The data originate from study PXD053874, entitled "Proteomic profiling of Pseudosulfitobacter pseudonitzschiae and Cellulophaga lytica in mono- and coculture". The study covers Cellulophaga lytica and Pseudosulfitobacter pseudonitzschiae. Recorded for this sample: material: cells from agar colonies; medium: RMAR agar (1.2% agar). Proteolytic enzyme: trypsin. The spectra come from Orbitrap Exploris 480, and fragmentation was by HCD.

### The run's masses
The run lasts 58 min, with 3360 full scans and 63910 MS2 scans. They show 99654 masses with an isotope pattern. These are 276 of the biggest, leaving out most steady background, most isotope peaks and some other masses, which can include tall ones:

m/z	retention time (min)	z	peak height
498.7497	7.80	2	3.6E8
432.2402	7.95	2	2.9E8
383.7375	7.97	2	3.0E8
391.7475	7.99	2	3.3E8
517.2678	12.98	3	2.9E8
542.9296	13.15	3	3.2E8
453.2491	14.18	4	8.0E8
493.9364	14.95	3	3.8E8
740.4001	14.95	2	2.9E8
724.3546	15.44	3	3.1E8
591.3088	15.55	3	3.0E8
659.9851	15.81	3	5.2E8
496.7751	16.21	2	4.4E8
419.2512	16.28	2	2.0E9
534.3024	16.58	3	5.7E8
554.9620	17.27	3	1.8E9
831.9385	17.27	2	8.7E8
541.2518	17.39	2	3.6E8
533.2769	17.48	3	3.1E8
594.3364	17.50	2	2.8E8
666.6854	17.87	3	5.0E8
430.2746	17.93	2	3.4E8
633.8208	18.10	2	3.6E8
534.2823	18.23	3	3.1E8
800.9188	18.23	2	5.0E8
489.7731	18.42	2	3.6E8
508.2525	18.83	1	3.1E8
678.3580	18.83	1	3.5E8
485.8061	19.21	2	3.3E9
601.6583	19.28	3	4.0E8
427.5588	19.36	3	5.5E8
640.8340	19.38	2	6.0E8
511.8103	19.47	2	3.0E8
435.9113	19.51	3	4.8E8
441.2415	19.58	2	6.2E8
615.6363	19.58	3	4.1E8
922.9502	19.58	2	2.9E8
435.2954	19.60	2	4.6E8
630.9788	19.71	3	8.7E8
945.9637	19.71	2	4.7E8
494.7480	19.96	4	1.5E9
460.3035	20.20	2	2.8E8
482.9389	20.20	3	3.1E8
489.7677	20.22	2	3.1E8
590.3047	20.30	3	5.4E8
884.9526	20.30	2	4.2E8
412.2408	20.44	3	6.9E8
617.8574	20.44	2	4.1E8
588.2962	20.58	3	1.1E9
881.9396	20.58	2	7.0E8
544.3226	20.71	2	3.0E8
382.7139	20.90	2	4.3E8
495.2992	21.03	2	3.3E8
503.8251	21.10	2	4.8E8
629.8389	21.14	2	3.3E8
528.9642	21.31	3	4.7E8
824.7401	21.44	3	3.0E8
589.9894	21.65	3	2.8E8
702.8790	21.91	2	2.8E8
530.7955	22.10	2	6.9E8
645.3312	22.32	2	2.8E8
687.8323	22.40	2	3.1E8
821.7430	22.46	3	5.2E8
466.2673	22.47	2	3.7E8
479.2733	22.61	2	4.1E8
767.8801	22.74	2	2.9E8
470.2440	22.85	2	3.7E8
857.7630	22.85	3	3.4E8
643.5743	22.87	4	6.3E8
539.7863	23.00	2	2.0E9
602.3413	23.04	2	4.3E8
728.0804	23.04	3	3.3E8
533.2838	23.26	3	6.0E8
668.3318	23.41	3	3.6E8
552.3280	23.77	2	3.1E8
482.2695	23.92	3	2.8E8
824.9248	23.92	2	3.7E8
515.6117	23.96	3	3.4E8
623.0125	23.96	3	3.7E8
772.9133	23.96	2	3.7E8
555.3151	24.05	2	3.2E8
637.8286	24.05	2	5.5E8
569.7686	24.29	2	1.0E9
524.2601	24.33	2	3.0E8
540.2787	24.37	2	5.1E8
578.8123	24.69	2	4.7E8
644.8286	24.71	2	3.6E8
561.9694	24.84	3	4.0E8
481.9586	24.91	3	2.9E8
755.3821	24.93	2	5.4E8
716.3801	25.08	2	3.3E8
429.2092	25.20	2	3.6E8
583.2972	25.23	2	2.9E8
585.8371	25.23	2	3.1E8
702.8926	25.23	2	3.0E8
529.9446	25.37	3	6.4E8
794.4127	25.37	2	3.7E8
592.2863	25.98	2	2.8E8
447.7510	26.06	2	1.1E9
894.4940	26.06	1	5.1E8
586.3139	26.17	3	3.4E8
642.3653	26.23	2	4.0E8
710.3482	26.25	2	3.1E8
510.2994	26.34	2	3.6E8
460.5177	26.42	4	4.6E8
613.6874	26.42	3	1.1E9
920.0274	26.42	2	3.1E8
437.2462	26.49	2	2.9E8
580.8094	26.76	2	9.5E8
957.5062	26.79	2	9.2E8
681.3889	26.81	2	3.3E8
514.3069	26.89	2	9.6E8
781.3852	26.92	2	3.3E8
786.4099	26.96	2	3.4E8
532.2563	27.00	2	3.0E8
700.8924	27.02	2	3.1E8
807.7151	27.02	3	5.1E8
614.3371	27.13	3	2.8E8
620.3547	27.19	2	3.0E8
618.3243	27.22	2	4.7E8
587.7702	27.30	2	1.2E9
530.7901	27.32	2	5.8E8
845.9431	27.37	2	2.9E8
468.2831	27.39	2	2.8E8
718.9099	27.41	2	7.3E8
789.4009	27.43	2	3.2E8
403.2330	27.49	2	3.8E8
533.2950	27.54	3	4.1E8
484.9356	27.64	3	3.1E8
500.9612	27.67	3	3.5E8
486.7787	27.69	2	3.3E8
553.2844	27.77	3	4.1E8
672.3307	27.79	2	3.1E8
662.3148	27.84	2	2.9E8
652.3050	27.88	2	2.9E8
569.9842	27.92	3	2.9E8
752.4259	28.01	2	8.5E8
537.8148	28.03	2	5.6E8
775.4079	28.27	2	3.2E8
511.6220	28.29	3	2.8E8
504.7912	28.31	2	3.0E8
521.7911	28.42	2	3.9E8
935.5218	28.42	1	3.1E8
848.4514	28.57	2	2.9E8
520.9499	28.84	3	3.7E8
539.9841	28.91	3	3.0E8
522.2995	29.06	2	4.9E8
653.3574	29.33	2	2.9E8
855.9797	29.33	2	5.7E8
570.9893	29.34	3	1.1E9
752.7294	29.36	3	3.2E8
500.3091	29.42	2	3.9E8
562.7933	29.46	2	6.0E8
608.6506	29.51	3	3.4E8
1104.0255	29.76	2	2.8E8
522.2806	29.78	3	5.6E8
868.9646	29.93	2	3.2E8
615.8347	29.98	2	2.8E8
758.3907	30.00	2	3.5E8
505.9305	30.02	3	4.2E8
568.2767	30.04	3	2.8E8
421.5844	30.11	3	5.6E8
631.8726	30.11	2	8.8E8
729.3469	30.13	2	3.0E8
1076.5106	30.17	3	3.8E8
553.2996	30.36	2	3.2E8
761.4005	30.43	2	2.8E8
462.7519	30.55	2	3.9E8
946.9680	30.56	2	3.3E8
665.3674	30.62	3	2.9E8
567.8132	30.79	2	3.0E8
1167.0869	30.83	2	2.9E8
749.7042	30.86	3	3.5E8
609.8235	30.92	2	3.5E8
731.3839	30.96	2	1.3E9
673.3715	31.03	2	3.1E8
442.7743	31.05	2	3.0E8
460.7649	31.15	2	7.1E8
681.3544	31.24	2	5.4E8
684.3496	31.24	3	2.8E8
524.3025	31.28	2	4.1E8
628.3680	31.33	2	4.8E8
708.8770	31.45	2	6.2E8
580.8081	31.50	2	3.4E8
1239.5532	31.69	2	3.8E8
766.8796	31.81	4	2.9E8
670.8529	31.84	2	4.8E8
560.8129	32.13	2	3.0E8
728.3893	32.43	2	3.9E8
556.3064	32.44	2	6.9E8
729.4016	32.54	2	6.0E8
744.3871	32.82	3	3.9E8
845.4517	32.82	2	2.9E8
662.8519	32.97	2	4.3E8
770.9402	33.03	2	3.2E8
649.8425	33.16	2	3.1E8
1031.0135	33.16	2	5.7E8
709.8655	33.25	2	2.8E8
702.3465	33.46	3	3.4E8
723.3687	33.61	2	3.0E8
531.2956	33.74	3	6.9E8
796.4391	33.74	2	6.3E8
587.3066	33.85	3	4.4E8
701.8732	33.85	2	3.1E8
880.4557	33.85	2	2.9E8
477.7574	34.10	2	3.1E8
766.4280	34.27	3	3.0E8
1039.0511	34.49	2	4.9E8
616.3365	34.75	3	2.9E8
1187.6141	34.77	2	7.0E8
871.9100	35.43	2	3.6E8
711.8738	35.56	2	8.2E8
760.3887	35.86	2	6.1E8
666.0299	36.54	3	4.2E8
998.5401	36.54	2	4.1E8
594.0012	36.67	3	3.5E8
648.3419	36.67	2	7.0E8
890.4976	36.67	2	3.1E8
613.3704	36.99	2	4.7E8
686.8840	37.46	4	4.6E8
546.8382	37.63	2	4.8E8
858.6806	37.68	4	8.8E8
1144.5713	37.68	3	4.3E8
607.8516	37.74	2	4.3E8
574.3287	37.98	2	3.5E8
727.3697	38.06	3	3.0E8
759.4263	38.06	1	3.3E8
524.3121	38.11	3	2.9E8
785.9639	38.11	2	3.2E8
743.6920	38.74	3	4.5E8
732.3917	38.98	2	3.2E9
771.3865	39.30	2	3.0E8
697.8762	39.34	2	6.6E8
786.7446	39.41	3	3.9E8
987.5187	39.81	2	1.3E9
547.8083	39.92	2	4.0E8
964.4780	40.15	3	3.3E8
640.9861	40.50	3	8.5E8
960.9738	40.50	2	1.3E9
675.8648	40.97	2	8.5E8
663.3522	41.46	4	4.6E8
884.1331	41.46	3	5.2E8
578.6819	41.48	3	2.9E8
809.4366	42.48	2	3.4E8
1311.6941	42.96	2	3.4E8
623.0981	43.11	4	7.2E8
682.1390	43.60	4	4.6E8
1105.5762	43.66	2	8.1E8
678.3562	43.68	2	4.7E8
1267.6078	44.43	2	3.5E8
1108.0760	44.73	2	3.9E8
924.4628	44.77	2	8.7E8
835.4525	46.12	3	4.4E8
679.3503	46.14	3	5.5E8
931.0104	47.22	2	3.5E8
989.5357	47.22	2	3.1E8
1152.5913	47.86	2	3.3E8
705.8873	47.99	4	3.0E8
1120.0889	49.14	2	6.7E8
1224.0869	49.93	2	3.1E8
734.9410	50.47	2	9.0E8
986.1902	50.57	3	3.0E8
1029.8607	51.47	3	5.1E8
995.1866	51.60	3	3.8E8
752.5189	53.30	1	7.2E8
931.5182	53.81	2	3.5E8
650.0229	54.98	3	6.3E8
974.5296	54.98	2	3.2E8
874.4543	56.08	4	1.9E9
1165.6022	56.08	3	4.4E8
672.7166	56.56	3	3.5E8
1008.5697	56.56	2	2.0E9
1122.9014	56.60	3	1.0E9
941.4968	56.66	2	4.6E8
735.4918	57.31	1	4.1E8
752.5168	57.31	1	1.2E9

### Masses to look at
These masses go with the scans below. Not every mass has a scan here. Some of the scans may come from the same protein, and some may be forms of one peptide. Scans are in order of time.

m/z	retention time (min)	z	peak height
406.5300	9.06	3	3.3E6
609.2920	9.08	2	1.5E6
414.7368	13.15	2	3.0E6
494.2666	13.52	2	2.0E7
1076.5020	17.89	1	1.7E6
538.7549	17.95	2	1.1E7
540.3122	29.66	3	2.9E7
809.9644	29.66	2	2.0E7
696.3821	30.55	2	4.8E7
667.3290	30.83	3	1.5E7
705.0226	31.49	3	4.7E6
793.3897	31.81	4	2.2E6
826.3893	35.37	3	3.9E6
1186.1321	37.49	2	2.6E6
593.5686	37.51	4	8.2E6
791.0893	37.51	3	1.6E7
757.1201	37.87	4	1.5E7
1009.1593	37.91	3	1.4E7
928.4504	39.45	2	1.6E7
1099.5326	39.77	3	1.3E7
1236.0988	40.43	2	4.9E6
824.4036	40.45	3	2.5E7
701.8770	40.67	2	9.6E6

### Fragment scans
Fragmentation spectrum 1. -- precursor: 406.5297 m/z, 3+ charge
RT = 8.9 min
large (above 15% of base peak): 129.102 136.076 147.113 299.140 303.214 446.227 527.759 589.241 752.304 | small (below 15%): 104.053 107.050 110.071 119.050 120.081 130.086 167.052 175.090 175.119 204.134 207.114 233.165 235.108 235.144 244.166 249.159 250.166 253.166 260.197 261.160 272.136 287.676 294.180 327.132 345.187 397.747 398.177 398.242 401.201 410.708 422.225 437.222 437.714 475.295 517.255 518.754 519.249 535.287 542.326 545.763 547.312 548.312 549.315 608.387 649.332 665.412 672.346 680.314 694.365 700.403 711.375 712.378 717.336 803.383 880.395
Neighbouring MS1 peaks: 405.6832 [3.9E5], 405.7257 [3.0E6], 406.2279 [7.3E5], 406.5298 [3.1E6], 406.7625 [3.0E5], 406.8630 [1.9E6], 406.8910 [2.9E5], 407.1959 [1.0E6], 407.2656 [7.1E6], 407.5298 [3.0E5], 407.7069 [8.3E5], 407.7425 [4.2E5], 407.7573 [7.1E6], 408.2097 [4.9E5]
Fragment assignments: 136.076 = Imm-Y; 446.227 = y(7)++; 527.759 = y(8)++; 303.214 = y(2); 299.140 = a(2); 175.119 = y(1); 437.714 = y(7)-NH3++; 287.676 = y(4)++; 410.708 = y(6)++; 519.249 = y(8)-NH3++; 437.222 = y(7)-H2O++; 672.346 = y(5)-NH3; 518.754 = y(8)-H2O++; 207.114 = int. YA-CO; 235.108 = int. YA; 345.187 = y(5)++; 327.132 = b(2); 803.383 = y(6)-NH3; 272.136 = int. DR; 104.053 = Imm-M
Proposed sequence: YYAMDRDKR
Match confidence: 0.99
Protein: 2,3-bisphosphoglycerate-independent phosphoglycerate mutase (gpmI, F0RAR1)

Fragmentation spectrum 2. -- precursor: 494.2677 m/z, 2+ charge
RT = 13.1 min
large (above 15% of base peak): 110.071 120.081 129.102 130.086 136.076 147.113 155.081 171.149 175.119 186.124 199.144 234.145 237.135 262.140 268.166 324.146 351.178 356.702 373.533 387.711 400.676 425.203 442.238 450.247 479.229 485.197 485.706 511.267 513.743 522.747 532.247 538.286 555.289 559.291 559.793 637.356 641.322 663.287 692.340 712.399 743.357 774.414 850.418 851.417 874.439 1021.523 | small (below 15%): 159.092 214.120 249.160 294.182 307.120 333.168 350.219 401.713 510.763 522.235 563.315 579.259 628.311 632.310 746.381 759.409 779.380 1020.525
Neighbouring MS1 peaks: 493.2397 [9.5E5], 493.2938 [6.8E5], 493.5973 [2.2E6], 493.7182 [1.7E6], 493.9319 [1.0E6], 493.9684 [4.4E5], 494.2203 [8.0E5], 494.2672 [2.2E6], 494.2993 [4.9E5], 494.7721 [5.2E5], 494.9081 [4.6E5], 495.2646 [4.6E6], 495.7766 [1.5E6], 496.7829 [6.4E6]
Fragment assignments: 136.076 = Imm-Y; 129.102 = y(1)-H2O; 110.071 = Imm-H; 774.414 = y(6); 186.124 = a(2); 387.711 = y(6)++; 147.113 = y(1); 538.286 = y(4); 637.356 = y(5); 130.086 = y(1)-NH3; 351.178 = b(3); 425.203 = y(3); 450.247 = b(4); 262.140 = y(2); 214.120 = b(2); 333.168 = b(3)-H2O; 350.219 = int. HVI
Proposed sequence: NVHVIYDK
Match confidence: 0.99
Protein: 2,3-bisphosphoglycerate-independent phosphoglycerate mutase (gpmI, F0RAR1)

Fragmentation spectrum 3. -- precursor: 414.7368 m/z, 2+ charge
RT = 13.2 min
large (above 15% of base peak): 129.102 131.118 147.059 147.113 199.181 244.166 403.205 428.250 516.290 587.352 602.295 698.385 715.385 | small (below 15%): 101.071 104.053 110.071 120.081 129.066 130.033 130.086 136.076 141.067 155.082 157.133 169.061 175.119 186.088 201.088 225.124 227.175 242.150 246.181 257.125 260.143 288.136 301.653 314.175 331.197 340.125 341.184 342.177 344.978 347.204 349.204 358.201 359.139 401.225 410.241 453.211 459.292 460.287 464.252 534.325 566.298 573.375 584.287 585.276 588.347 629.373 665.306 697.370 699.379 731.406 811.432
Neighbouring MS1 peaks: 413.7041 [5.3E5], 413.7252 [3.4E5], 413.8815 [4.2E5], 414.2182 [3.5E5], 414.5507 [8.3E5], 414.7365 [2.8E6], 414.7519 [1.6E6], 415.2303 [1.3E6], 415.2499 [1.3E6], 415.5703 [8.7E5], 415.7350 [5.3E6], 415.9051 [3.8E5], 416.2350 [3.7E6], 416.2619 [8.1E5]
Fragment assignments: 602.295 = y(5); 715.385 = y(6); 199.181 = a(2); 428.250 = y(4); 244.166 = y(2); 129.102 = y(1)-H2O; 147.113 = y(1); 331.197 = y(3); 359.139 = int. C[+71.0371]PS; 227.175 = b(2); 130.086 = y(1)-NH3; 410.241 = y(4)-H2O; 288.136 = int. LC[+71.0371]; 697.370 = y(6)-H2O; 260.143 = int. LC[+71.0371]-CO; 584.287 = y(5)-H2O; 585.276 = y(5)-NH3; 401.225 = b(3); 314.175 = y(3)-NH3; 358.201 = y(6)++; 301.653 = y(5)++
Proposed sequence: ILC[+71.0371]PSPK
Match confidence: 0.90
Protein: 2,3-bisphosphoglycerate-independent phosphoglycerate mutase (gpmI, F0RAR1)
Looks chimeric with: AGQIITAR [z=2] - 129.066 = b(2); 175.119 = y(1); 257.125 = b(3); 347.204 = y(3); 460.287 = y(4); 573.375 = y(5)

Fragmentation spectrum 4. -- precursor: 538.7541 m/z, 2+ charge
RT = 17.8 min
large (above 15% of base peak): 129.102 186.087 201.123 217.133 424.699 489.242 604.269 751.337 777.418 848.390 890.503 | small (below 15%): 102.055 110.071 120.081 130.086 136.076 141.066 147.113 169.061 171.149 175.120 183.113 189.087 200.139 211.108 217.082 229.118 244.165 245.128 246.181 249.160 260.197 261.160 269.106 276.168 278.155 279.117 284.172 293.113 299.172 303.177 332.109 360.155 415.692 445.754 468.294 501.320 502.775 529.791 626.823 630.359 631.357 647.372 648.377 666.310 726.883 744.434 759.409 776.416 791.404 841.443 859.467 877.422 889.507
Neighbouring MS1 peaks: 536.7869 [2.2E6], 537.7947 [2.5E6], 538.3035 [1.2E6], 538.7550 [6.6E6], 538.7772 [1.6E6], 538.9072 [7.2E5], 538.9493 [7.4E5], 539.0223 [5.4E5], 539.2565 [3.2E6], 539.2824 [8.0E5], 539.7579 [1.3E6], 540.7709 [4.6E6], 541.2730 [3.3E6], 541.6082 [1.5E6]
Fragment assignments: 424.699 = y(7)++; 848.390 = y(7); 604.269 = y(5); 751.337 = y(6); 201.123 = a(2); 489.242 = y(4); 217.133 = int. PF-CO; 245.128 = int. PF; 229.118 = b(2); 303.177 = y(2); 360.155 = int. PFD; 175.120 = y(1); 102.055 = a(1); 120.081 = Imm-F; 415.692 = y(7)-H2O++; 211.108 = b(2)-H2O
Proposed sequence: EVPFDGEQR
Match confidence: 0.99
Protein: 2,3-bisphosphoglycerate-independent phosphoglycerate mutase (gpmI, F0RAR1)

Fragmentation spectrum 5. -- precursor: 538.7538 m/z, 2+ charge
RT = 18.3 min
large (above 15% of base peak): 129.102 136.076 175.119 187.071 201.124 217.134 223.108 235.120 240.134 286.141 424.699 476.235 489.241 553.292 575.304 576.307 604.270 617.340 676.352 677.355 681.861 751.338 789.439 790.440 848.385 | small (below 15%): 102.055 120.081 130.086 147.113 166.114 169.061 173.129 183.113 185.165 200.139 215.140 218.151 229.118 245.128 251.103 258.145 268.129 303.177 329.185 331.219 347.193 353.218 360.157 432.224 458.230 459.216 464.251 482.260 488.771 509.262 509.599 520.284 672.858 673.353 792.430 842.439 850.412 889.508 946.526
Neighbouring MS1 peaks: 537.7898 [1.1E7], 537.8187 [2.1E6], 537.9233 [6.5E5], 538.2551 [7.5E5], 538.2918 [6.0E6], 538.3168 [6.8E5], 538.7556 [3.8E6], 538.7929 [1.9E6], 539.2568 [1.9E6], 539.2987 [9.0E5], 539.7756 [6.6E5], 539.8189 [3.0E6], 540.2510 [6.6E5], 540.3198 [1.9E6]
The same precursor as scan 4. Shared peaks include that scan's b(2), y(1), y(2), y(4), y(5), y(6), y(7) and y(7)++.
Fragment assignments: 424.699 = y(7)++; 848.385 = y(7); 751.338 = y(6); 604.270 = y(5); 201.124 = a(2); 489.241 = y(4); 175.119 = y(1); 120.081 = Imm-F; 245.128 = y(4)++; 229.118 = b(2); 102.055 = a(1); 303.177 = y(2); 360.157 = int. PFD; 432.224 = y(3)
Proposed sequence: EVPFDGEQR
Match confidence: 0.99
Protein: 2,3-bisphosphoglycerate-independent phosphoglycerate mutase (gpmI, F0RAR1)
Looks chimeric with: EGVITVEEAK [z=2] - 147.113 = y(1); 187.071 = b(2); 218.151 = y(2); 286.141 = b(3); 347.193 = y(3); 476.235 = y(4); 575.304 = y(5); 676.352 = y(6); 789.439 = y(7)

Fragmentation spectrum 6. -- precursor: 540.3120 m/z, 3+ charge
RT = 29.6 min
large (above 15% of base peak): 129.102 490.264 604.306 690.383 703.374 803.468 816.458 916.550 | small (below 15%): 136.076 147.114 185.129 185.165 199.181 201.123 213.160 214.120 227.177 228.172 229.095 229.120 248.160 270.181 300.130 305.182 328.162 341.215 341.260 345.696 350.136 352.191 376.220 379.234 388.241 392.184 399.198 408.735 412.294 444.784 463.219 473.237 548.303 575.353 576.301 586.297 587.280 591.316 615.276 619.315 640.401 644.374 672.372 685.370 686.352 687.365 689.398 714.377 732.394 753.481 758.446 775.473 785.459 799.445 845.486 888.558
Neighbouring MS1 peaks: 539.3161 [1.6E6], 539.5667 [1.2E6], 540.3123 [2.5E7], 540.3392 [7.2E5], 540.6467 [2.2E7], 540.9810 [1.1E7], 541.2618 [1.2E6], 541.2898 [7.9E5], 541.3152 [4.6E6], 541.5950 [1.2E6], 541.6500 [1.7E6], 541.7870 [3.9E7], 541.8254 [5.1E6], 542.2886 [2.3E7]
Fragment assignments: 703.374 = y(7); 604.306 = y(6); 803.468 = b(7); 690.383 = b(6); 816.458 = y(8); 916.550 = b(8); 490.264 = y(5); 129.102 = y(1)-H2O; 305.182 = y(3); 136.076 = Imm-Y; 376.220 = y(4); 587.280 = y(6)-NH3; 463.219 = int. LAYD; 686.352 = y(7)-NH3; 185.165 = int. LV-CO; 352.191 = y(7)++; 345.696 = b(6)++; 672.372 = b(6)-H2O; 147.114 = y(1); 775.473 = a(7); 228.172 = b(2); 888.558 = a(8); 586.297 = y(6)-H2O; 248.160 = y(2); 685.370 = y(7)-H2O; 214.120 = int. VN; 575.353 = b(5); 213.160 = int. LV; 185.129 = int. LA; 350.136 = int. AYD; 412.294 = b(4); 785.459 = b(7)-H2O; 473.237 = y(5)-NH3; 199.181 = int. LL-CO; 229.095 = int. NN; 328.162 = int. VNN; 227.177 = int. LL; 341.260 = b(3); 300.130 = int. NNA; 229.120 = int. DL; 201.123 = int. DL-CO; 392.184 = int. YDL; 408.735 = y(8)++; 399.198 = int. VNNA
Proposed sequence: VKLAYDLLVNNAGTK
Match confidence: 0.99
Protein: 2,3-bisphosphoglycerate-independent phosphoglycerate mutase (gpmI, F0RAR1)

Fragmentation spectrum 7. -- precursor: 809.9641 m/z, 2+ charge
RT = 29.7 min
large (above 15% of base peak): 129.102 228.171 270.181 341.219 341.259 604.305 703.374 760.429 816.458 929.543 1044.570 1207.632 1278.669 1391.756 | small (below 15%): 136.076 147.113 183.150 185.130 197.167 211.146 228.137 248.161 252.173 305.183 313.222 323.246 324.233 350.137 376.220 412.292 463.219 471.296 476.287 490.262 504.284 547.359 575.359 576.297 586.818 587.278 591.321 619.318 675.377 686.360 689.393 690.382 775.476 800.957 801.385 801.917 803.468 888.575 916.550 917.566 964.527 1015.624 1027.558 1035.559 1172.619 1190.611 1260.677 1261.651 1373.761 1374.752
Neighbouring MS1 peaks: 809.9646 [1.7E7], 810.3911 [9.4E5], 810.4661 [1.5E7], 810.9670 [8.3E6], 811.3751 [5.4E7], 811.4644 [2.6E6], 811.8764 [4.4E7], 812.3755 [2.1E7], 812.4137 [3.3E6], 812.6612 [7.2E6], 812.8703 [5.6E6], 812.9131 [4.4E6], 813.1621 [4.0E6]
Same neutral mass as scan 6, in a different charge state and at about the same time. The peaks in common include scan 6's y(1), y(2), y(3), y(4), y(5), y(6), y(7) and y(8).
Fragment assignments: 129.102 = y(1)-H2O; 1391.756 = y(13); 1278.669 = y(12); 1207.632 = y(11); 1044.570 = y(10); 703.374 = y(7); 604.305 = y(6); 228.171 = b(2); 929.543 = y(9); 816.458 = y(8); 760.429 = y(14)++; 341.259 = b(3); 323.246 = b(3)-H2O; 690.382 = b(6); 916.550 = b(8); 412.292 = b(4); 490.262 = y(5); 575.359 = b(5); 305.183 = y(3); 803.468 = b(7); 376.220 = y(4); 1015.624 = b(9); 463.219 = int. LAYD; 313.222 = int. KLA; 587.278 = y(6)-NH3; 147.113 = y(1); 476.287 = int. KLAY; 800.957 = precursor-H2O++; 136.076 = Imm-Y; 547.359 = a(5); 1261.651 = y(12)-NH3; 1190.611 = y(11)-NH3; 248.161 = y(2); 185.130 = int. LA; 211.146 = b(2)-NH3; 775.476 = a(7); 350.137 = int. AYD
Proposed sequence: VKLAYDLLVNNAGTK
Match confidence: 0.99
Protein: 2,3-bisphosphoglycerate-independent phosphoglycerate mutase (gpmI, F0RAR1)

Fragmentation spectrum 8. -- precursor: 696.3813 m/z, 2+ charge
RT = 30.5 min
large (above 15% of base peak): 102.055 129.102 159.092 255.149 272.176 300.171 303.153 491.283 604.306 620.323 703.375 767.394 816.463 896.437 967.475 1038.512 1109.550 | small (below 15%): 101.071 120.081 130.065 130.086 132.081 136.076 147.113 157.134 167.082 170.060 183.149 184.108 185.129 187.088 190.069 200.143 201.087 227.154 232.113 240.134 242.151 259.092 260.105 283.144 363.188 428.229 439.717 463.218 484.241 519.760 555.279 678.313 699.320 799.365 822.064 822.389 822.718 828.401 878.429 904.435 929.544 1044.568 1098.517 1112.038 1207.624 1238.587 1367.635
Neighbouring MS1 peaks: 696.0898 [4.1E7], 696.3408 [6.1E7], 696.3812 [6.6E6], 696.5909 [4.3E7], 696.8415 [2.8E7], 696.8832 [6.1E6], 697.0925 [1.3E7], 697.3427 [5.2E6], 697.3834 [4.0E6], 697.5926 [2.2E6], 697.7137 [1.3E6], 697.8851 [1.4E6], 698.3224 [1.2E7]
Compared with scan 7, the neutral mass is about 227.17 Da lighter. Shared peaks include scan 7's y(1), y(6), y(7), y(8), y(9), y(10) and y(11). Shifted by that mass: that scan's b(4) to 185.129 (b(2) here), b(6) to 463.218 (b(4) here).
Fragment assignments: 129.102 = y(1)-H2O; 703.375 = y(7); 816.463 = y(8); 604.306 = y(6); 136.076 = Imm-Y; 1044.568 = y(10); 147.113 = y(1); 929.544 = y(9); 1207.624 = y(11); 463.218 = b(4); 185.129 = b(2); 157.134 = a(2); 130.086 = y(1)-NH3
Proposed sequence: LAYDLLVNNAGTK
Match confidence: 0.90
Protein: 2,3-bisphosphoglycerate-independent phosphoglycerate mutase (gpmI, F0RAR1)

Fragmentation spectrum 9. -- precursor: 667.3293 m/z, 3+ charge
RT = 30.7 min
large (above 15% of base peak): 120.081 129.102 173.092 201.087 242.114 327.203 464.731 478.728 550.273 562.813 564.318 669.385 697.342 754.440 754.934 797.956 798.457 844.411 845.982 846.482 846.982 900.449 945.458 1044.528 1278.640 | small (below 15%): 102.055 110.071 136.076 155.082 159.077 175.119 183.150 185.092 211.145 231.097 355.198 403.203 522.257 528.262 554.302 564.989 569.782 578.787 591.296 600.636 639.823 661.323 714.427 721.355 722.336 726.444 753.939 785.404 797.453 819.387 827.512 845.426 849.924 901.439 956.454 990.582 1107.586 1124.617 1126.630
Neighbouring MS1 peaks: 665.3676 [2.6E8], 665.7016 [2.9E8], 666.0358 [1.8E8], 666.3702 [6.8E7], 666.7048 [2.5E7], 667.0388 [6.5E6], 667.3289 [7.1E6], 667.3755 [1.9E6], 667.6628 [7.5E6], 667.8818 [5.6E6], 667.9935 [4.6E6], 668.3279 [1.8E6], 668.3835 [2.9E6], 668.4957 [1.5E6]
Fragment assignments: 945.458 = y(8); 120.081 = Imm-F; 478.728 = b(8)++; 844.411 = y(7); 697.342 = y(6); 173.092 = a(2); 201.087 = b(2); 1044.528 = y(9); 900.449 = y(15)++; 1278.640 = y(11); 550.273 = y(5); 110.071 = Imm-H; 639.823 = y(11)++; 175.119 = y(1); 956.454 = b(8); 819.387 = b(7); 722.336 = b(6); 136.076 = Imm-Y; 578.787 = b(10)++; 569.782 = b(10)-H2O++; 785.404 = y(13)++; 528.262 = b(9)++; 661.323 = precursor-H2O+++; 102.055 = Imm-E; 591.296 = y(10)++; 721.355 = y(12)++; 522.257 = int. TEKY; 849.924 = y(14)++; 231.097 = int. ET; 403.203 = y(4); 600.636 = y(15)+++
Proposed sequence: AETEKYPHVTFFFNGGR
Match confidence: 0.99
Protein: 2,3-bisphosphoglycerate-independent phosphoglycerate mutase (gpmI, F0RAR1)

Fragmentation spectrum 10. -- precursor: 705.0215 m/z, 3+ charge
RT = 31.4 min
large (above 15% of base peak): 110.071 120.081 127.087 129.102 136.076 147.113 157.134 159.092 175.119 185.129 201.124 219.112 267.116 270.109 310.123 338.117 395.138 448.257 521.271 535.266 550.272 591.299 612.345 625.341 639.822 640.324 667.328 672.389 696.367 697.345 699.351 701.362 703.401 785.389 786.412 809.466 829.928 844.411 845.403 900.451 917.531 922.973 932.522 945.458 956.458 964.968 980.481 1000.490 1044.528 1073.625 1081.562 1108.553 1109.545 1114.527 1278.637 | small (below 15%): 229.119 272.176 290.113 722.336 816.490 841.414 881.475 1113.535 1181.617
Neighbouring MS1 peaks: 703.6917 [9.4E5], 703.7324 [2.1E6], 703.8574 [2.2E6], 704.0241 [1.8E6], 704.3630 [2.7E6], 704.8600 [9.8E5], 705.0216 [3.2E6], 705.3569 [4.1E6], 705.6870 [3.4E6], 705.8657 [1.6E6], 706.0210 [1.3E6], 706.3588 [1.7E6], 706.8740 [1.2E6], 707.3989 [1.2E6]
Relative to scan 9, this peptide measures about 113.08 Da heavier. Recurring here: that scan's y(6), y(7), y(8), y(9), y(10)++, y(11), y(11)++ and y(15)++. Shifted by that mass, divided by the ion's charge: that scan's b(8)++ to 535.266 (b(9)++ here).
Fragment assignments: 945.458 = y(8); 136.076 = Imm-Y; 1278.637 = y(11); 1044.528 = y(9); 185.129 = b(2); 157.134 = a(2); 697.345 = y(6); 900.451 = y(15)++; 844.411 = y(7); 964.968 = y(16)++; 1000.490 = y(17)++; 110.071 = Imm-H; 591.299 = y(10)++; 535.266 = b(9)++; 550.272 = y(5); 956.458 = y(16)-NH3++; 120.081 = Imm-F; 699.351 = precursor-NH3+++; 201.124 = int. VT; 640.324 = y(11)++ iso1; 667.328 = y(17)+++; 175.119 = y(1); 639.822 = y(11)++; 841.414 = y(14)-NH3++
Proposed sequence: IAETEKYPHVTFFFNGGR
Match confidence: 0.99
Protein: 2,3-bisphosphoglycerate-independent phosphoglycerate mutase (gpmI, F0RAR1)

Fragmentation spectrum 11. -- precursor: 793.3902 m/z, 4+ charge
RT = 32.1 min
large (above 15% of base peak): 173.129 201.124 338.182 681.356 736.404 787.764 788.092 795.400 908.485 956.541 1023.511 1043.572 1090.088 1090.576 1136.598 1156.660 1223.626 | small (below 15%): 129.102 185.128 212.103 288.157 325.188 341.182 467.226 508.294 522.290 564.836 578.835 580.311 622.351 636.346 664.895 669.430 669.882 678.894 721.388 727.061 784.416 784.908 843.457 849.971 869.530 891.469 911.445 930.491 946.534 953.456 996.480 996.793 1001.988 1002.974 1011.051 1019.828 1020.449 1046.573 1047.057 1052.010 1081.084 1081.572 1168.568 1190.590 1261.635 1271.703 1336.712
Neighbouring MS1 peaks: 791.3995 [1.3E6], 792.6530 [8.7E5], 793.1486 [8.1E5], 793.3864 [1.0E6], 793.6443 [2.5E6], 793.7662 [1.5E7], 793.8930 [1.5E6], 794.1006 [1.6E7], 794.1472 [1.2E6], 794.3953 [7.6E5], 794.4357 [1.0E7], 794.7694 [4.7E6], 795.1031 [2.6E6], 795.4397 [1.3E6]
Compared with scan 10, this peptide measures about 1057.49 Da heavier. Shared peaks include scan 10's b(2). Shifted by that mass, divided by the ion's charge: that scan's y(11)++ to 1168.568 (y(20)++ here), y(17)+++ to 1019.828 (y(26)+++ here).
Fragment assignments: 1001.988 = y(17)++; 1168.568 = y(20)++; 1019.828 = y(26)+++; 185.128 = b(2)
Proposed sequence: IAETEKYPHVTFFFNGGREVPFDGEQR
Match confidence: 0.60
Protein: 2,3-bisphosphoglycerate-independent phosphoglycerate mutase (gpmI, F0RAR1), if the peptide is right
Looks chimeric with: TVSAEGKKEILSLDLNTLEYR [z=3] - 201.124 = b(2); 288.157 = b(3); 338.182 = y(2); 467.226 = y(3); 580.311 = y(4); 681.356 = y(5); 795.400 = y(6); 908.485 = y(7); 930.491 = b(9); 1023.511 = y(8); 1043.572 = b(10); 1136.598 = y(9); 1156.660 = b(11); 1223.626 = y(10); 1336.712 = y(11)

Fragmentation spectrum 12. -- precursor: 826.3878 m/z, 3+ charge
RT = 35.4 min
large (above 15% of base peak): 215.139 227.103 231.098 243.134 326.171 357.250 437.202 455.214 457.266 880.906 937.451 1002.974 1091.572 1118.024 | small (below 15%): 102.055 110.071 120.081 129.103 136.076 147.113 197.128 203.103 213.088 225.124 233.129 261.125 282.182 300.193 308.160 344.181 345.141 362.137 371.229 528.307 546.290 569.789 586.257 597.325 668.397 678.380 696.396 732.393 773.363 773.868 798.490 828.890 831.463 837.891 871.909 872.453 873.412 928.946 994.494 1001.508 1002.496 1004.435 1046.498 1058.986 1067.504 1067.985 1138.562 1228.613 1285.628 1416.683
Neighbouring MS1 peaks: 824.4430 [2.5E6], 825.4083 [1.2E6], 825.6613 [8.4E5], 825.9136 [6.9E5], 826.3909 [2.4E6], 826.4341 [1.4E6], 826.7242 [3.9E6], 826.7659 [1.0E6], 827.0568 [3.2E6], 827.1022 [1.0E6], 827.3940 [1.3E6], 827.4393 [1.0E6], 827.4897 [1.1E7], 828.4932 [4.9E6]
Fragment assignments: 215.139 = a(2); 880.906 = y(14)++; 326.171 = b(3)-H2O; 357.250 = y(3); 937.451 = y(15)++; 1002.974 = y(16)++; 243.134 = b(2); 455.214 = b(4)-H2O; 1118.024 = y(18)++; 231.098 = int. TE; 1138.562 = y(9); 120.081 = Imm-F; 872.453 = y(7); 1067.504 = y(17)++; 147.113 = y(1); 1001.508 = y(8); 110.071 = Imm-H; 1285.628 = y(10); 102.055 = a(1); 225.124 = b(2)-H2O; 362.137 = int. TEM; 129.103 = y(1)-H2O; 828.890 = y(13)-NH3++; 136.076 = Imm-Y; 928.946 = y(15)-NH3++; 773.868 = y(12)++ iso1; 344.181 = b(3); 203.103 = int. TE-CO; 213.088 = int. TE-H2O; 773.363 = y(12)++; 586.257 = b(5)-H2O; 1416.683 = y(11); 345.141 = int. SQE; 871.909 = y(14)-H2O++; 569.789 = y(9)++; 1058.986 = y(17)-NH3++
Proposed sequence: ELTEMLSQEMFHEYNTHPLK
Match confidence: 0.99
Protein: 2,3-bisphosphoglycerate-independent phosphoglycerate mutase (gpmI, F0RAR1)

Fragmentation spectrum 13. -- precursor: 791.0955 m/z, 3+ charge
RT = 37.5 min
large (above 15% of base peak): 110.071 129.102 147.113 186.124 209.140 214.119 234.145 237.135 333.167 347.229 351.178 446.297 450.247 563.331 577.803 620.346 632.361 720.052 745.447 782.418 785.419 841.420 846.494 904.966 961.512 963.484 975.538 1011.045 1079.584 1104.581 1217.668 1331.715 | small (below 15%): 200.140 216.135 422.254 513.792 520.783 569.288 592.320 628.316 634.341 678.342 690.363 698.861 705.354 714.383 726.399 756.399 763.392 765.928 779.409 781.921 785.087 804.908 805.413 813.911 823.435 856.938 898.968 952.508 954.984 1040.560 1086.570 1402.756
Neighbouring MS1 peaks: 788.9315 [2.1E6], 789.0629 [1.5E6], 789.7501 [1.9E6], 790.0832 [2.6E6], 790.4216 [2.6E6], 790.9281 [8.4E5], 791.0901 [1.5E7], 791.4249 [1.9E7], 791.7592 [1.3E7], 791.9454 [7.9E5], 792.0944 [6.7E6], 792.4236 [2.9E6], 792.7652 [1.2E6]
Relative to scan 2, the neutral mass is about 1383.74 Da heavier. The peaks in common include that scan's b(2), b(3), b(4) and y(1). Shifted by that mass, divided by the ion's charge: scan 2's y(6)++ to 1079.584 (y(19)++ here).
Fragment assignments: 351.178 = b(3); 1104.581 = y(10); 720.052 = y(19)+++; 961.512 = y(17)++; 450.247 = b(4); 632.361 = y(6); 975.538 = y(9); 234.145 = y(2); 186.124 = a(2); 1011.045 = y(18)++; 110.071 = Imm-H; 846.494 = y(8); 333.167 = b(3)-H2O; 129.102 = y(1)-H2O; 563.331 = b(5); 237.135 = int. VH; 347.229 = y(3); 1079.584 = y(19)++; 745.447 = y(7); 904.966 = y(16)++; 963.484 = b(17)++; 785.419 = precursor-NH3+++; 446.297 = y(4); 841.420 = b(7); 147.113 = y(1); 1331.715 = y(12); 577.803 = b(10)++; 1217.668 = y(11); 209.140 = int. VH-CO; 214.119 = b(2); 1402.756 = y(13); 726.399 = b(6); 765.928 = y(14)++; 569.288 = b(10)-NH3++; 1086.570 = y(10)-H2O; 813.911 = b(14)++; 634.341 = b(11)++; 823.435 = y(15)++; 805.413 = b(14)-H2O++ iso1; 698.861 = b(12)++; 520.783 = b(9)++; 952.508 = y(17)-H2O++; 422.254 = a(4); 216.135 = y(2)-H2O; 763.392 = b(13)++; 804.908 = b(14)-H2O++; 200.140 = int. KA; 1040.560 = b(9); 785.087 = precursor-H2O+++; 898.968 = b(16)++
Proposed sequence: NVHVIYDKANIEETLGEVLSK
Match confidence: 0.90
Protein: 2,3-bisphosphoglycerate-independent phosphoglycerate mutase (gpmI, F0RAR1)

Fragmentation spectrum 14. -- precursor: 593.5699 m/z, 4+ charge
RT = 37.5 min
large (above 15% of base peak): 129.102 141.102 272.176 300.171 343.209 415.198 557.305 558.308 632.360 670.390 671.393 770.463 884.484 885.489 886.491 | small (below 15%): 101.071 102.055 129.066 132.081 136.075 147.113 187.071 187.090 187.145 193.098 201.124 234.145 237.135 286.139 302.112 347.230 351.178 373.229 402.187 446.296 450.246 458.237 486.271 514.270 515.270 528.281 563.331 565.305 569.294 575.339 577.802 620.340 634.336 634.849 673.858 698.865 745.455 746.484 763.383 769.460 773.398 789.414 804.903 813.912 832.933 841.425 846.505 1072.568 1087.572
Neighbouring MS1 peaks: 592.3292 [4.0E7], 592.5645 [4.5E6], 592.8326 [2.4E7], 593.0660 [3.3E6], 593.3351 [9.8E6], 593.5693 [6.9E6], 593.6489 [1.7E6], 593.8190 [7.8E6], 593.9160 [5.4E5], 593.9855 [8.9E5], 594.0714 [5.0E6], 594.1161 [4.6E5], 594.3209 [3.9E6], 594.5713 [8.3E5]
Same neutral mass as scan 13, at another charge and at about the same time. The peaks in common include that scan's b(14)++, y(1), y(2), y(3), y(4), y(6), y(7) and y(8).
Fragment assignments: 632.360 = y(6); 558.308 = y(5)-NH3; 129.102 = y(1)-H2O; 102.055 = Imm-E; 234.145 = y(2); 745.455 = y(7); 804.903 = b(14)-H2O++; 450.246 = b(4); 351.178 = b(3); 698.865 = b(12)++; 563.331 = b(5); 763.383 = b(13)++; 347.230 = y(3); 136.075 = Imm-Y; 446.296 = y(4); 634.336 = b(11)++; 286.139 = int. GEV; 577.802 = b(10)++; 813.912 = b(14)++; 373.229 = y(7)++; 575.339 = y(5); 846.505 = y(8); 147.113 = y(1); 841.425 = b(7); 569.294 = b(10)-NH3++; 1087.572 = y(10)-NH3
Proposed sequence: NVHVIYDKANIEETLGEVLSK
Match confidence: 0.99
Protein: 2,3-bisphosphoglycerate-independent phosphoglycerate mutase (gpmI, F0RAR1)
Looks chimeric with: LWDVLVDPAR [z=2] - 300.171 = b(2); 343.209 = y(3); 415.198 = b(3); 458.237 = y(4); 514.270 = b(4); 557.305 = y(5); 670.390 = y(6); 769.460 = y(7); 884.484 = y(8)

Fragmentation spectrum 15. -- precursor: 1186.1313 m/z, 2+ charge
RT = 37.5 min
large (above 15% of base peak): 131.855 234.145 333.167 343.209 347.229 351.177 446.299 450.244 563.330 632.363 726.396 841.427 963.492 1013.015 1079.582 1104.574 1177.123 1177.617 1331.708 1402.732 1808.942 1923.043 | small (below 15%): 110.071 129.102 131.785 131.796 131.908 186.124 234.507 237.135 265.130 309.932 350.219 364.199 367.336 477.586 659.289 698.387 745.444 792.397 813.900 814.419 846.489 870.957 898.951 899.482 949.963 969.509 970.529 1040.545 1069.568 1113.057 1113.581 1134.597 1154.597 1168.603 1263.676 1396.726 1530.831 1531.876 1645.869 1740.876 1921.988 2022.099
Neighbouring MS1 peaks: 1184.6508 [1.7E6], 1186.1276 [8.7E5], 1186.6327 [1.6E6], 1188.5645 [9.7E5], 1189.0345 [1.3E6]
The same neutral mass as scan 14, at another charge and at about the same time. Recurring here: that scan's b(7), b(14)++, y(2), y(3), y(4), y(6), y(7) and y(8).
Fragment assignments: 450.244 = b(4); 351.177 = b(3); 563.330 = b(5); 1177.617 = precursor-NH3++; 1079.582 = y(19)++; 841.427 = b(7); 347.229 = y(3); 963.492 = b(17)++; 632.363 = y(6); 446.299 = y(4); 1104.574 = y(10); 1808.942 = y(16); 1402.732 = y(13); 333.167 = b(3)-H2O; 1013.015 = b(18)++; 726.396 = b(6); 1331.708 = y(12); 1177.123 = precursor-H2O++; 234.145 = y(2); 1645.869 = y(15); 110.071 = Imm-H; 846.489 = y(8); 1154.597 = b(10); 1069.568 = b(19)++; 1921.988 = y(17); 745.444 = y(7); 814.419 = y(15)-H2O++; 969.509 = b(8); 237.135 = int. VH; 1530.831 = y(14); 129.102 = y(1)-H2O; 1113.057 = b(20)++; 1396.726 = b(12); 1040.545 = b(9); 813.900 = b(14)++; 350.219 = int. HVI; 186.124 = a(2); 898.951 = b(16)++
Proposed sequence: NVHVIYDKANIEETLGEVLSK
Match confidence: 0.99
Protein: 2,3-bisphosphoglycerate-independent phosphoglycerate mutase (gpmI, F0RAR1)

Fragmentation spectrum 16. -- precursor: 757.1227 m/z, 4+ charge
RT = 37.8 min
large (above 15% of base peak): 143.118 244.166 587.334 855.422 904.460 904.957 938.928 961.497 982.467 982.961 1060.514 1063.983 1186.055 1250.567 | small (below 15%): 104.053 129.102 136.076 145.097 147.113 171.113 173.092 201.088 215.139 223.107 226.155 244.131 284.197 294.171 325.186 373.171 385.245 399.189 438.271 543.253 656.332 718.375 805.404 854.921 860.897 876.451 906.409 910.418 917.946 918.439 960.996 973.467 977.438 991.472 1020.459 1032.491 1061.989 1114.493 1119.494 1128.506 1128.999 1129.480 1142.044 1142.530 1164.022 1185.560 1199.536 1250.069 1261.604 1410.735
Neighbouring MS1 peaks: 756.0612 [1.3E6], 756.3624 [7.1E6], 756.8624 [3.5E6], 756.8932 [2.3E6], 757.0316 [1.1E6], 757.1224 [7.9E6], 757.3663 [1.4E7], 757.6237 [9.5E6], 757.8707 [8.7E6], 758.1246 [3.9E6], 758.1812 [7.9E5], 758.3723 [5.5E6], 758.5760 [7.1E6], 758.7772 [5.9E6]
Fragment assignments: 244.166 = y(2); 982.961 = y(17)++ iso1; 1060.514 = y(19)++; 1186.055 = y(21)++ iso1; 1250.567 = y(22)++ iso1; 982.467 = y(17)++; 143.118 = a(2); 284.197 = b(3); 171.113 = b(2); 136.076 = Imm-Y; 1185.560 = y(21)++; 226.155 = y(2)-H2O; 385.245 = b(4); 918.439 = y(16)++ iso1; 1250.069 = y(22)++; 1142.044 = y(20)++; 438.271 = b(5)-H2O; 129.102 = y(1)-H2O; 917.946 = y(16)++; 147.113 = y(1); 244.131 = int. TAA; 973.467 = y(17)-H2O++; 373.171 = int. TAAE
Proposed sequence: GLITAAESYGVENSYIHAFTDGRDVDPK
Match confidence: 0.90
Protein: 2,3-bisphosphoglycerate-independent phosphoglycerate mutase (gpmI, F0RAR1)

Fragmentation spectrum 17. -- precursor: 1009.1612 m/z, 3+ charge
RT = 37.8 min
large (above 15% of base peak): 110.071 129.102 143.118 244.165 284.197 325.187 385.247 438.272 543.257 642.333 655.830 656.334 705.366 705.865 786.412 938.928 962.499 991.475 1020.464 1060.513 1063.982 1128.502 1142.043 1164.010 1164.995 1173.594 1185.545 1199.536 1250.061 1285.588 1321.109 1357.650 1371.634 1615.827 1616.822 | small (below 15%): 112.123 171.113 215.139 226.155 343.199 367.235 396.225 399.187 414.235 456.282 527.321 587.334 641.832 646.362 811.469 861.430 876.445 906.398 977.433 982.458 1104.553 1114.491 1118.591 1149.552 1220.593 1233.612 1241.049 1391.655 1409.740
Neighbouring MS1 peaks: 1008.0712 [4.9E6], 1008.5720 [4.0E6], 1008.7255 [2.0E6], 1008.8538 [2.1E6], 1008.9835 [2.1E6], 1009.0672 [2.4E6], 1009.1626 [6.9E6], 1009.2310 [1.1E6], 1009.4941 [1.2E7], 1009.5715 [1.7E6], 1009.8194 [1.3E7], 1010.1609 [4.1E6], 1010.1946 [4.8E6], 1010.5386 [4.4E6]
The same neutral mass as scan 16, in a different charge state and at about the same time. Recurring here: that scan's b(3), b(4), y(2), y(17)++, y(19)++, y(20)++, y(21)++ and y(22)++.
Fragment assignments: 244.165 = y(2); 1250.061 = y(22)++; 1060.513 = y(19)++; 1285.588 = y(23)++; 1185.545 = y(21)++; 110.071 = Imm-H; 1371.634 = y(25)++; 129.102 = y(1)-H2O; 1142.043 = y(20)++; 786.412 = y(7); 438.272 = b(5)-H2O; 1321.109 = y(24)++; 385.247 = b(4); 1173.594 = b(12)-H2O; 284.197 = b(3); 143.118 = a(2); 1357.650 = y(12); 1391.655 = b(26)++; 171.113 = b(2); 367.235 = b(4)-H2O; 215.139 = int. IT; 982.458 = y(17)++; 456.282 = b(5); 1220.593 = y(11); 226.155 = y(2)-H2O; 527.321 = b(6); 1149.552 = y(10)
Proposed sequence: GLITAAESYGVENSYIHAFTDGRDVDPK
Match confidence: 0.99
Protein: 2,3-bisphosphoglycerate-independent phosphoglycerate mutase (gpmI, F0RAR1)

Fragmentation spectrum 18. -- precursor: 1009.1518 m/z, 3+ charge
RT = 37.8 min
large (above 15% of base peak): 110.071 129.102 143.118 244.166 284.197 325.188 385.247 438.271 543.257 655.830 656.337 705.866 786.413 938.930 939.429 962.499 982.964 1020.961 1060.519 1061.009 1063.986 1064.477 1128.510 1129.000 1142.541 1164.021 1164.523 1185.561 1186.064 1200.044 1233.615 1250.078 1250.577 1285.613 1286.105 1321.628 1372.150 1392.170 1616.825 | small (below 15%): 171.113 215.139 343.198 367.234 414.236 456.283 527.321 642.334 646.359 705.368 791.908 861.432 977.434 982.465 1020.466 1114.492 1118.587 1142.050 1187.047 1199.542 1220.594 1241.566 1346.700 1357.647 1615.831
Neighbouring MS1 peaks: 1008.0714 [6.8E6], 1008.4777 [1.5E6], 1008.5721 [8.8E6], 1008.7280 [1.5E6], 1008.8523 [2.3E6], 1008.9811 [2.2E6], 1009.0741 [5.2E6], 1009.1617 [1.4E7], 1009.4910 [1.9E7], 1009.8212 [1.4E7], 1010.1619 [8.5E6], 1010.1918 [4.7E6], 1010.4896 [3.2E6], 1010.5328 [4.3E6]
Same neutral mass as scan 16, in a different charge state and at about the same time. The peaks in common include scan 16's b(3), b(4), y(2), y(17)++, y(19)++, y(20)++, y(21)++ and y(22)++.
Fragment assignments: 244.166 = y(2); 1286.105 = y(23)++ iso1; 1186.064 = y(21)++ iso1; 1060.519 = y(19)++; 1250.078 = y(22)++; 385.247 = b(4); 438.271 = b(5)-H2O; 1185.561 = y(21)++; 110.071 = Imm-H; 786.413 = y(7); 1285.613 = y(23)++; 129.102 = y(1)-H2O; 284.197 = b(3); 143.118 = a(2); 982.964 = y(17)++ iso1; 1241.566 = y(22)-NH3++; 171.113 = b(2); 1142.050 = y(20)++; 367.234 = b(4)-H2O; 456.283 = b(5); 1357.647 = y(12); 527.321 = b(6); 982.465 = y(17)++; 1220.594 = y(11)
Proposed sequence: GLITAAESYGVENSYIHAFTDGRDVDPK
Match confidence: 0.90
Protein: 2,3-bisphosphoglycerate-independent phosphoglycerate mutase (gpmI, F0RAR1)

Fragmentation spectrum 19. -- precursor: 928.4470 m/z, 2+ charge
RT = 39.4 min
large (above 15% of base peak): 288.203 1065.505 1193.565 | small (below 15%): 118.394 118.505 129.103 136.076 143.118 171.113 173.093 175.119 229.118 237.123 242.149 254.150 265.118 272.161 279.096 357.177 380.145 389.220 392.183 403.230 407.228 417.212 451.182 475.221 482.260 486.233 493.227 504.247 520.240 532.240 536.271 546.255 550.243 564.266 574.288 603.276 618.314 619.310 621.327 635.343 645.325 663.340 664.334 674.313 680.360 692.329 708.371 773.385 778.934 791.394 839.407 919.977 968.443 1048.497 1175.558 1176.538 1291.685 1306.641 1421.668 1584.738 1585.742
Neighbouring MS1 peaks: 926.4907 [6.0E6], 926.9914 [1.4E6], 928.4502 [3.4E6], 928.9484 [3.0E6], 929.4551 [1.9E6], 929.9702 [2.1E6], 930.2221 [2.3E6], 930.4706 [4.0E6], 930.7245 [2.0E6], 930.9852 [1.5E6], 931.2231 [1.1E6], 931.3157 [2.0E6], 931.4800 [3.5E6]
Fragment assignments: 1065.505 = y(9); 288.203 = y(2); 1193.565 = y(10); 380.145 = int. TYD; 1306.641 = y(11); 1421.668 = y(12); 272.161 = b(3); 1176.538 = y(10)-NH3; 451.182 = int. ATYD; 708.371 = y(6); 171.113 = b(2); 532.240 = b(5)-H2O; 839.407 = y(7); 645.325 = b(6)-H2O; 254.150 = b(3)-H2O; 237.123 = int. TY-CO; 175.119 = y(1); 663.340 = b(6); 773.385 = b(7)-H2O; 392.183 = int. YDL; 791.394 = b(7); 136.076 = Imm-Y; 493.227 = int. TYDL; 357.177 = int. DLQ; 279.096 = int. YD; 968.443 = y(8); 265.118 = int. TY; 417.212 = b(4)-H2O; 229.118 = int. DL; 242.149 = int. LQ; 1175.558 = y(10)-H2O; 520.240 = int. YDLQ; 143.118 = a(2); 635.343 = a(6); 1585.742 = y(13) iso1; 173.093 = int. AT; 403.230 = y(3); 1584.738 = y(13)
Proposed sequence: VATYDLQPEMSAFDIR
Match confidence: 0.99
Protein: 2,3-bisphosphoglycerate-independent phosphoglycerate mutase (gpmI, F0RAR1)

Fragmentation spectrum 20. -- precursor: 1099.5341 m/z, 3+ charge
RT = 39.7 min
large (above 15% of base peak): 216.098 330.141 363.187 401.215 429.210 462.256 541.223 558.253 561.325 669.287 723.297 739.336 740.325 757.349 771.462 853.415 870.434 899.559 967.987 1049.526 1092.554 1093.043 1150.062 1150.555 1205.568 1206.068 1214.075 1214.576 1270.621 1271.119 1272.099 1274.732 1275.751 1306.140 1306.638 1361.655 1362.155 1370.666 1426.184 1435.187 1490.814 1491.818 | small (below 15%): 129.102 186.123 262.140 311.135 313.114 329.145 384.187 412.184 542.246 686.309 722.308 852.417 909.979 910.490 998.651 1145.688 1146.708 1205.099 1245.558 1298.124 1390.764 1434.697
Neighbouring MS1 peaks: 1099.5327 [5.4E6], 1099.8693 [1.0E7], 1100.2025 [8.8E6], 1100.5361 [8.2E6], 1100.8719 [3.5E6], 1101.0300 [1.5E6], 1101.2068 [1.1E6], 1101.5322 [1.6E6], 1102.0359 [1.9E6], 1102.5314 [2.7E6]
Fragment assignments: 771.462 = y(7); 330.141 = b(3); 1206.068 = y(21)-NH3++ iso1; 1214.576 = y(21)++ iso1; 1271.119 = y(22)++ iso1; 216.098 = b(2); 1150.555 = y(20)++ iso1; 429.210 = b(4); 1205.568 = y(21)-NH3++; 899.559 = y(8); 363.187 = y(3); 1362.155 = y(24)-NH3++ iso1; 757.349 = b(7); 462.256 = y(4); 401.215 = a(4); 740.325 = b(7)-NH3; 1214.075 = y(21)++; 1150.062 = y(20)++; 1270.621 = y(22)++; 1491.818 = y(13) iso1; 558.253 = b(5); 561.325 = y(5); 1361.655 = y(24)-NH3++; 853.415 = b(8)-NH3; 1426.184 = y(25)-NH3++; 1306.140 = y(23)++; 870.434 = b(8); 1490.814 = y(13); 669.287 = b(6)-NH3; 541.223 = b(5)-NH3; 739.336 = b(7)-H2O; 1274.732 = y(11); 686.309 = b(6); 852.417 = b(8)-H2O; 1145.688 = y(10); 412.184 = b(4)-NH3; 1434.697 = y(25)++; 311.135 = int. EQA-H2O; 313.114 = b(3)-NH3; 129.102 = y(1)-H2O; 329.145 = int. EQA; 262.140 = y(2); 909.979 = y(16)++
Proposed sequence: TNNVEQAIQDSYDNDVTDEFVKPIVVTDK
Match confidence: 0.99
Protein: 2,3-bisphosphoglycerate-independent phosphoglycerate mutase (gpmI, F0RAR1)

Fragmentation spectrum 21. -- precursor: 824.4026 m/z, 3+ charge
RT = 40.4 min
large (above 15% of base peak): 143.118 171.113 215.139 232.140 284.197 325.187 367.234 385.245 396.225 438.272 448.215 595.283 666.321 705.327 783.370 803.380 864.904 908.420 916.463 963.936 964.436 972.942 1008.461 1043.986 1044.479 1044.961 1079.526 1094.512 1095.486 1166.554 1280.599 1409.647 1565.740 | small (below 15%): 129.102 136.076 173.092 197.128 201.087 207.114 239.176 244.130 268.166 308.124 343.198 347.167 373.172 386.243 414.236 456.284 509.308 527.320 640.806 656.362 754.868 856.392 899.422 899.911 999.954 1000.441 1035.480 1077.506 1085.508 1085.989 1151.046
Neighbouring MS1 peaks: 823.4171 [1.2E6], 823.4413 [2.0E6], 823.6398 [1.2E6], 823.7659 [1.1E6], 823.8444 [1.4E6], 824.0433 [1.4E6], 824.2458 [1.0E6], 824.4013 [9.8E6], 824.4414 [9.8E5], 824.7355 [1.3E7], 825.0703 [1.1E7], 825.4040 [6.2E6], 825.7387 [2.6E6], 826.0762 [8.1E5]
Compared with scan 18, the neutral mass is about 554.25 Da lighter. Recurring here: that scan's b(2), b(3), b(4), b(5) and b(6). Moved by the same mass, divided by the ion's charge: scan 18's y(17)++ to 705.327 (y(12)++ here), y(21)++ to 908.420 (y(16)++ here), y(22)++ to 972.942 (y(17)++ here).
Fragment assignments: 803.380 = y(7); 908.420 = y(16)++; 1008.461 = y(18)++; 232.140 = y(2); 783.370 = y(14)++; 666.321 = y(6); 1044.479 = y(19)++ iso1; 1094.512 = y(20)++; 864.904 = y(15)++; 972.942 = y(17)++; 916.463 = y(8); 595.283 = y(5); 1409.647 = y(12); 1043.986 = y(19)++; 1280.599 = y(11); 1079.526 = y(9); 143.118 = a(2); 385.245 = b(4); 171.113 = b(2); 284.197 = b(3); 438.272 = b(5)-H2O; 705.327 = y(12)++; 448.215 = y(4); 964.436 = y(17)-NH3++; 215.139 = int. IT; 1166.554 = y(10); 1565.740 = y(14); 367.234 = b(4)-H2O; 963.936 = y(17)-H2O++; 173.092 = int. TA; 999.954 = y(18)-NH3++; 754.868 = y(13)++; 899.911 = y(16)-NH3++; 456.284 = b(5); 856.392 = y(15)-NH3++; 527.320 = b(6); 197.128 = int. IT-H2O; 1085.989 = y(20)-NH3++; 244.130 = int. TAA; 640.806 = y(11)++; 373.172 = int. TAAE; 201.087 = int. AE; 1085.508 = y(20)-H2O++; 136.076 = Imm-Y; 656.362 = b(7); 347.167 = y(3); 509.308 = b(6)-H2O; 1151.046 = y(21)++; 308.124 = int. SYG
Proposed sequence: GLITAAESYGVENSYIHAFTDGR
Match confidence: 0.99
Protein: 2,3-bisphosphoglycerate-independent phosphoglycerate mutase (gpmI, F0RAR1)

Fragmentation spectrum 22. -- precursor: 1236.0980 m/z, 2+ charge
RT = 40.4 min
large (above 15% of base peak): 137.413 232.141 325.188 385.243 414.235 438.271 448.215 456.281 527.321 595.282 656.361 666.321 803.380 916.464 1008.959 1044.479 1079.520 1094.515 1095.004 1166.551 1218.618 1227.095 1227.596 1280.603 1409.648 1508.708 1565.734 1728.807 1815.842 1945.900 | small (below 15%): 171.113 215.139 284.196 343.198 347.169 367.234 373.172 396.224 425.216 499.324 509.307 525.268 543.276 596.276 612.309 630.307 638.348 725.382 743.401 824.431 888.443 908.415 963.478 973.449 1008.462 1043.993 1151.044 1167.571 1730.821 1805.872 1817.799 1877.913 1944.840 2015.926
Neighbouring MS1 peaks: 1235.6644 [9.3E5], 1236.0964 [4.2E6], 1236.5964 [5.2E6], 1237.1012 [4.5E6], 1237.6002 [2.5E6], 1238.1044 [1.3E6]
The same neutral mass as scan 21, at another charge and at about the same time. The peaks in common include scan 21's y(11), y(12), y(14), y(16)++, y(18)++, y(19)++, y(20)++ and y(21)++.
Fragment assignments: 803.380 = y(7); 232.141 = y(2); 666.321 = y(6); 1565.734 = y(14); 595.282 = y(5); 1409.648 = y(12); 1227.596 = precursor-NH3++; 448.215 = y(4); 916.464 = y(8); 1280.603 = y(11); 1815.842 = y(16); 438.271 = b(5)-H2O; 1166.551 = y(10); 1728.807 = y(15); 527.321 = b(6); 1079.520 = y(9); 456.281 = b(5); 1227.095 = precursor-H2O++; 656.361 = b(7); 1008.959 = y(18)++ iso1; 1094.515 = y(20)++; 385.243 = b(4); 1508.708 = y(13); 367.234 = b(4)-H2O; 509.307 = b(6)-H2O; 908.415 = y(16)++; 284.196 = b(3); 1043.993 = y(19)++; 743.401 = b(8); 347.169 = y(3); 725.382 = b(8)-H2O; 1008.462 = y(18)++; 638.348 = b(7)-H2O; 499.324 = a(6); 2015.926 = y(18); 171.113 = b(2); 1151.044 = y(21)++; 1805.872 = b(17); 963.478 = b(10); 373.172 = int. TAAE; 215.139 = int. IT; 888.443 = b(9)-H2O
Proposed sequence: GLITAAESYGVENSYIHAFTDGR
Match confidence: 0.99
Protein: 2,3-bisphosphoglycerate-independent phosphoglycerate mutase (gpmI, F0RAR1)

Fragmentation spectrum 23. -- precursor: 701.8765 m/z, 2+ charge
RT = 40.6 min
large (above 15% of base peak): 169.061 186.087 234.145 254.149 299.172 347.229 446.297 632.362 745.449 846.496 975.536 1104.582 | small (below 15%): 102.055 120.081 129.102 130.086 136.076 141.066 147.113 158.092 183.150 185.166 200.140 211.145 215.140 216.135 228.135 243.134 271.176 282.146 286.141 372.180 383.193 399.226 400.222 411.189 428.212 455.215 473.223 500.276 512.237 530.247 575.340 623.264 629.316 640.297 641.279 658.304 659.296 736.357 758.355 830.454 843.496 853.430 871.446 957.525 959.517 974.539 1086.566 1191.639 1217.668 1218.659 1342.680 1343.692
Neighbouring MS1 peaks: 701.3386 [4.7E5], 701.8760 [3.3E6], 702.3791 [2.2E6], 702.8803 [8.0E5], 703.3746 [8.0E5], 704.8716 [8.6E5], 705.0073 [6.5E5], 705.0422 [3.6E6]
Compared with scan 15, this peptide measures about 968.51 Da lighter. The peaks in common include that scan's y(2), y(3), y(4), y(6), y(7), y(8) and y(10). Moved by the same mass: that scan's b(10) to 186.087 (b(2) here), b(12) to 428.212 (b(4) here).
Fragment assignments: 186.087 = b(2); 1104.582 = y(10); 632.362 = y(6); 975.536 = y(9); 846.496 = y(8); 745.449 = y(7); 299.172 = b(3); 234.145 = y(2); 446.297 = y(4); 169.061 = b(2)-NH3; 347.229 = y(3); 129.102 = y(1)-H2O; 243.134 = int. IE; 1217.668 = y(11); 957.525 = y(9)-H2O; 1086.566 = y(10)-H2O; 147.113 = y(1); 215.140 = int. TL; 200.140 = int. NI-CO; 411.189 = b(4)-NH3; 158.092 = a(2); 641.279 = b(6)-NH3; 271.176 = a(3); 428.212 = b(4); 400.222 = a(4); 575.340 = y(5); 286.141 = int. GEV; 399.226 = int. LGEV; 372.180 = int. IEE; 228.135 = int. NI; 102.055 = Imm-E; 216.135 = y(2)-H2O; 473.223 = int. IEET; 130.086 = y(1)-NH3; 658.304 = b(6); 640.297 = b(6)-H2O; 282.146 = b(3)-NH3
Proposed sequence: ANIEETLGEVLSK
Match confidence: 0.99
Protein: 2,3-bisphosphoglycerate-independent phosphoglycerate mutase (gpmI, F0RAR1)

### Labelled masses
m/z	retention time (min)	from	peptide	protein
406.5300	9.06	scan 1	YYAMDRDKR	gpmI
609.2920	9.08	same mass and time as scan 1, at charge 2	YYAMDRDKR	gpmI
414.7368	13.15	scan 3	ILC[+71.0371]PSPK	gpmI
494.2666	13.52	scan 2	NVHVIYDK	gpmI
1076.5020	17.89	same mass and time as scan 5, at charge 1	EVPFDGEQR	gpmI
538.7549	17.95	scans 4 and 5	EVPFDGEQR	gpmI
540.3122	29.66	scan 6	VKLAYDLLVNNAGTK	gpmI
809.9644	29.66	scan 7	VKLAYDLLVNNAGTK	gpmI
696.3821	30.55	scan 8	LAYDLLVNNAGTK	gpmI
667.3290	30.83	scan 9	AETEKYPHVTFFFNGGR	gpmI
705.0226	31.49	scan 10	IAETEKYPHVTFFFNGGR	gpmI
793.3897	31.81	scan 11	IAETEKYPHVTFFFNGGREVPFDGEQR (uncertain)	gpmI, if the peptide is right
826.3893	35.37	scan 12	ELTEMLSQEMFHEYNTHPLK	gpmI
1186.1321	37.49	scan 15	NVHVIYDKANIEETLGEVLSK	gpmI
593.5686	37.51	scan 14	NVHVIYDKANIEETLGEVLSK	gpmI
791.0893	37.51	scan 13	NVHVIYDKANIEETLGEVLSK	gpmI
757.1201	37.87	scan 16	GLITAAESYGVENSYIHAFTDGRDVDPK	gpmI
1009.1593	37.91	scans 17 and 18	GLITAAESYGVENSYIHAFTDGRDVDPK	gpmI
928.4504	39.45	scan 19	VATYDLQPEMSAFDIR	gpmI
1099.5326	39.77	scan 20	TNNVEQAIQDSYDNDVTDEFVKPIVVTDK	gpmI
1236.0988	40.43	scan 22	GLITAAESYGVENSYIHAFTDGR	gpmI
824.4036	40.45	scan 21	GLITAAESYGVENSYIHAFTDGR	gpmI
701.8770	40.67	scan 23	ANIEETLGEVLSK	gpmI

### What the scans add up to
- Scans 1, 2, 3, 4, 5, 6, 7, 8, 9, 10, 12, 13, 14, 15, 16, 17, 18, 19, 20, 21, 22 and 23: 15 peptides of 2,3-bisphosphoglycerate-independent phosphoglycerate mutase (gpmI, F0RAR1). These scans cover residues 130-157, 184-192, 196-239, 265-284, 299-319 and 327-376 of its 505 residues. Scan 11 may belong here too.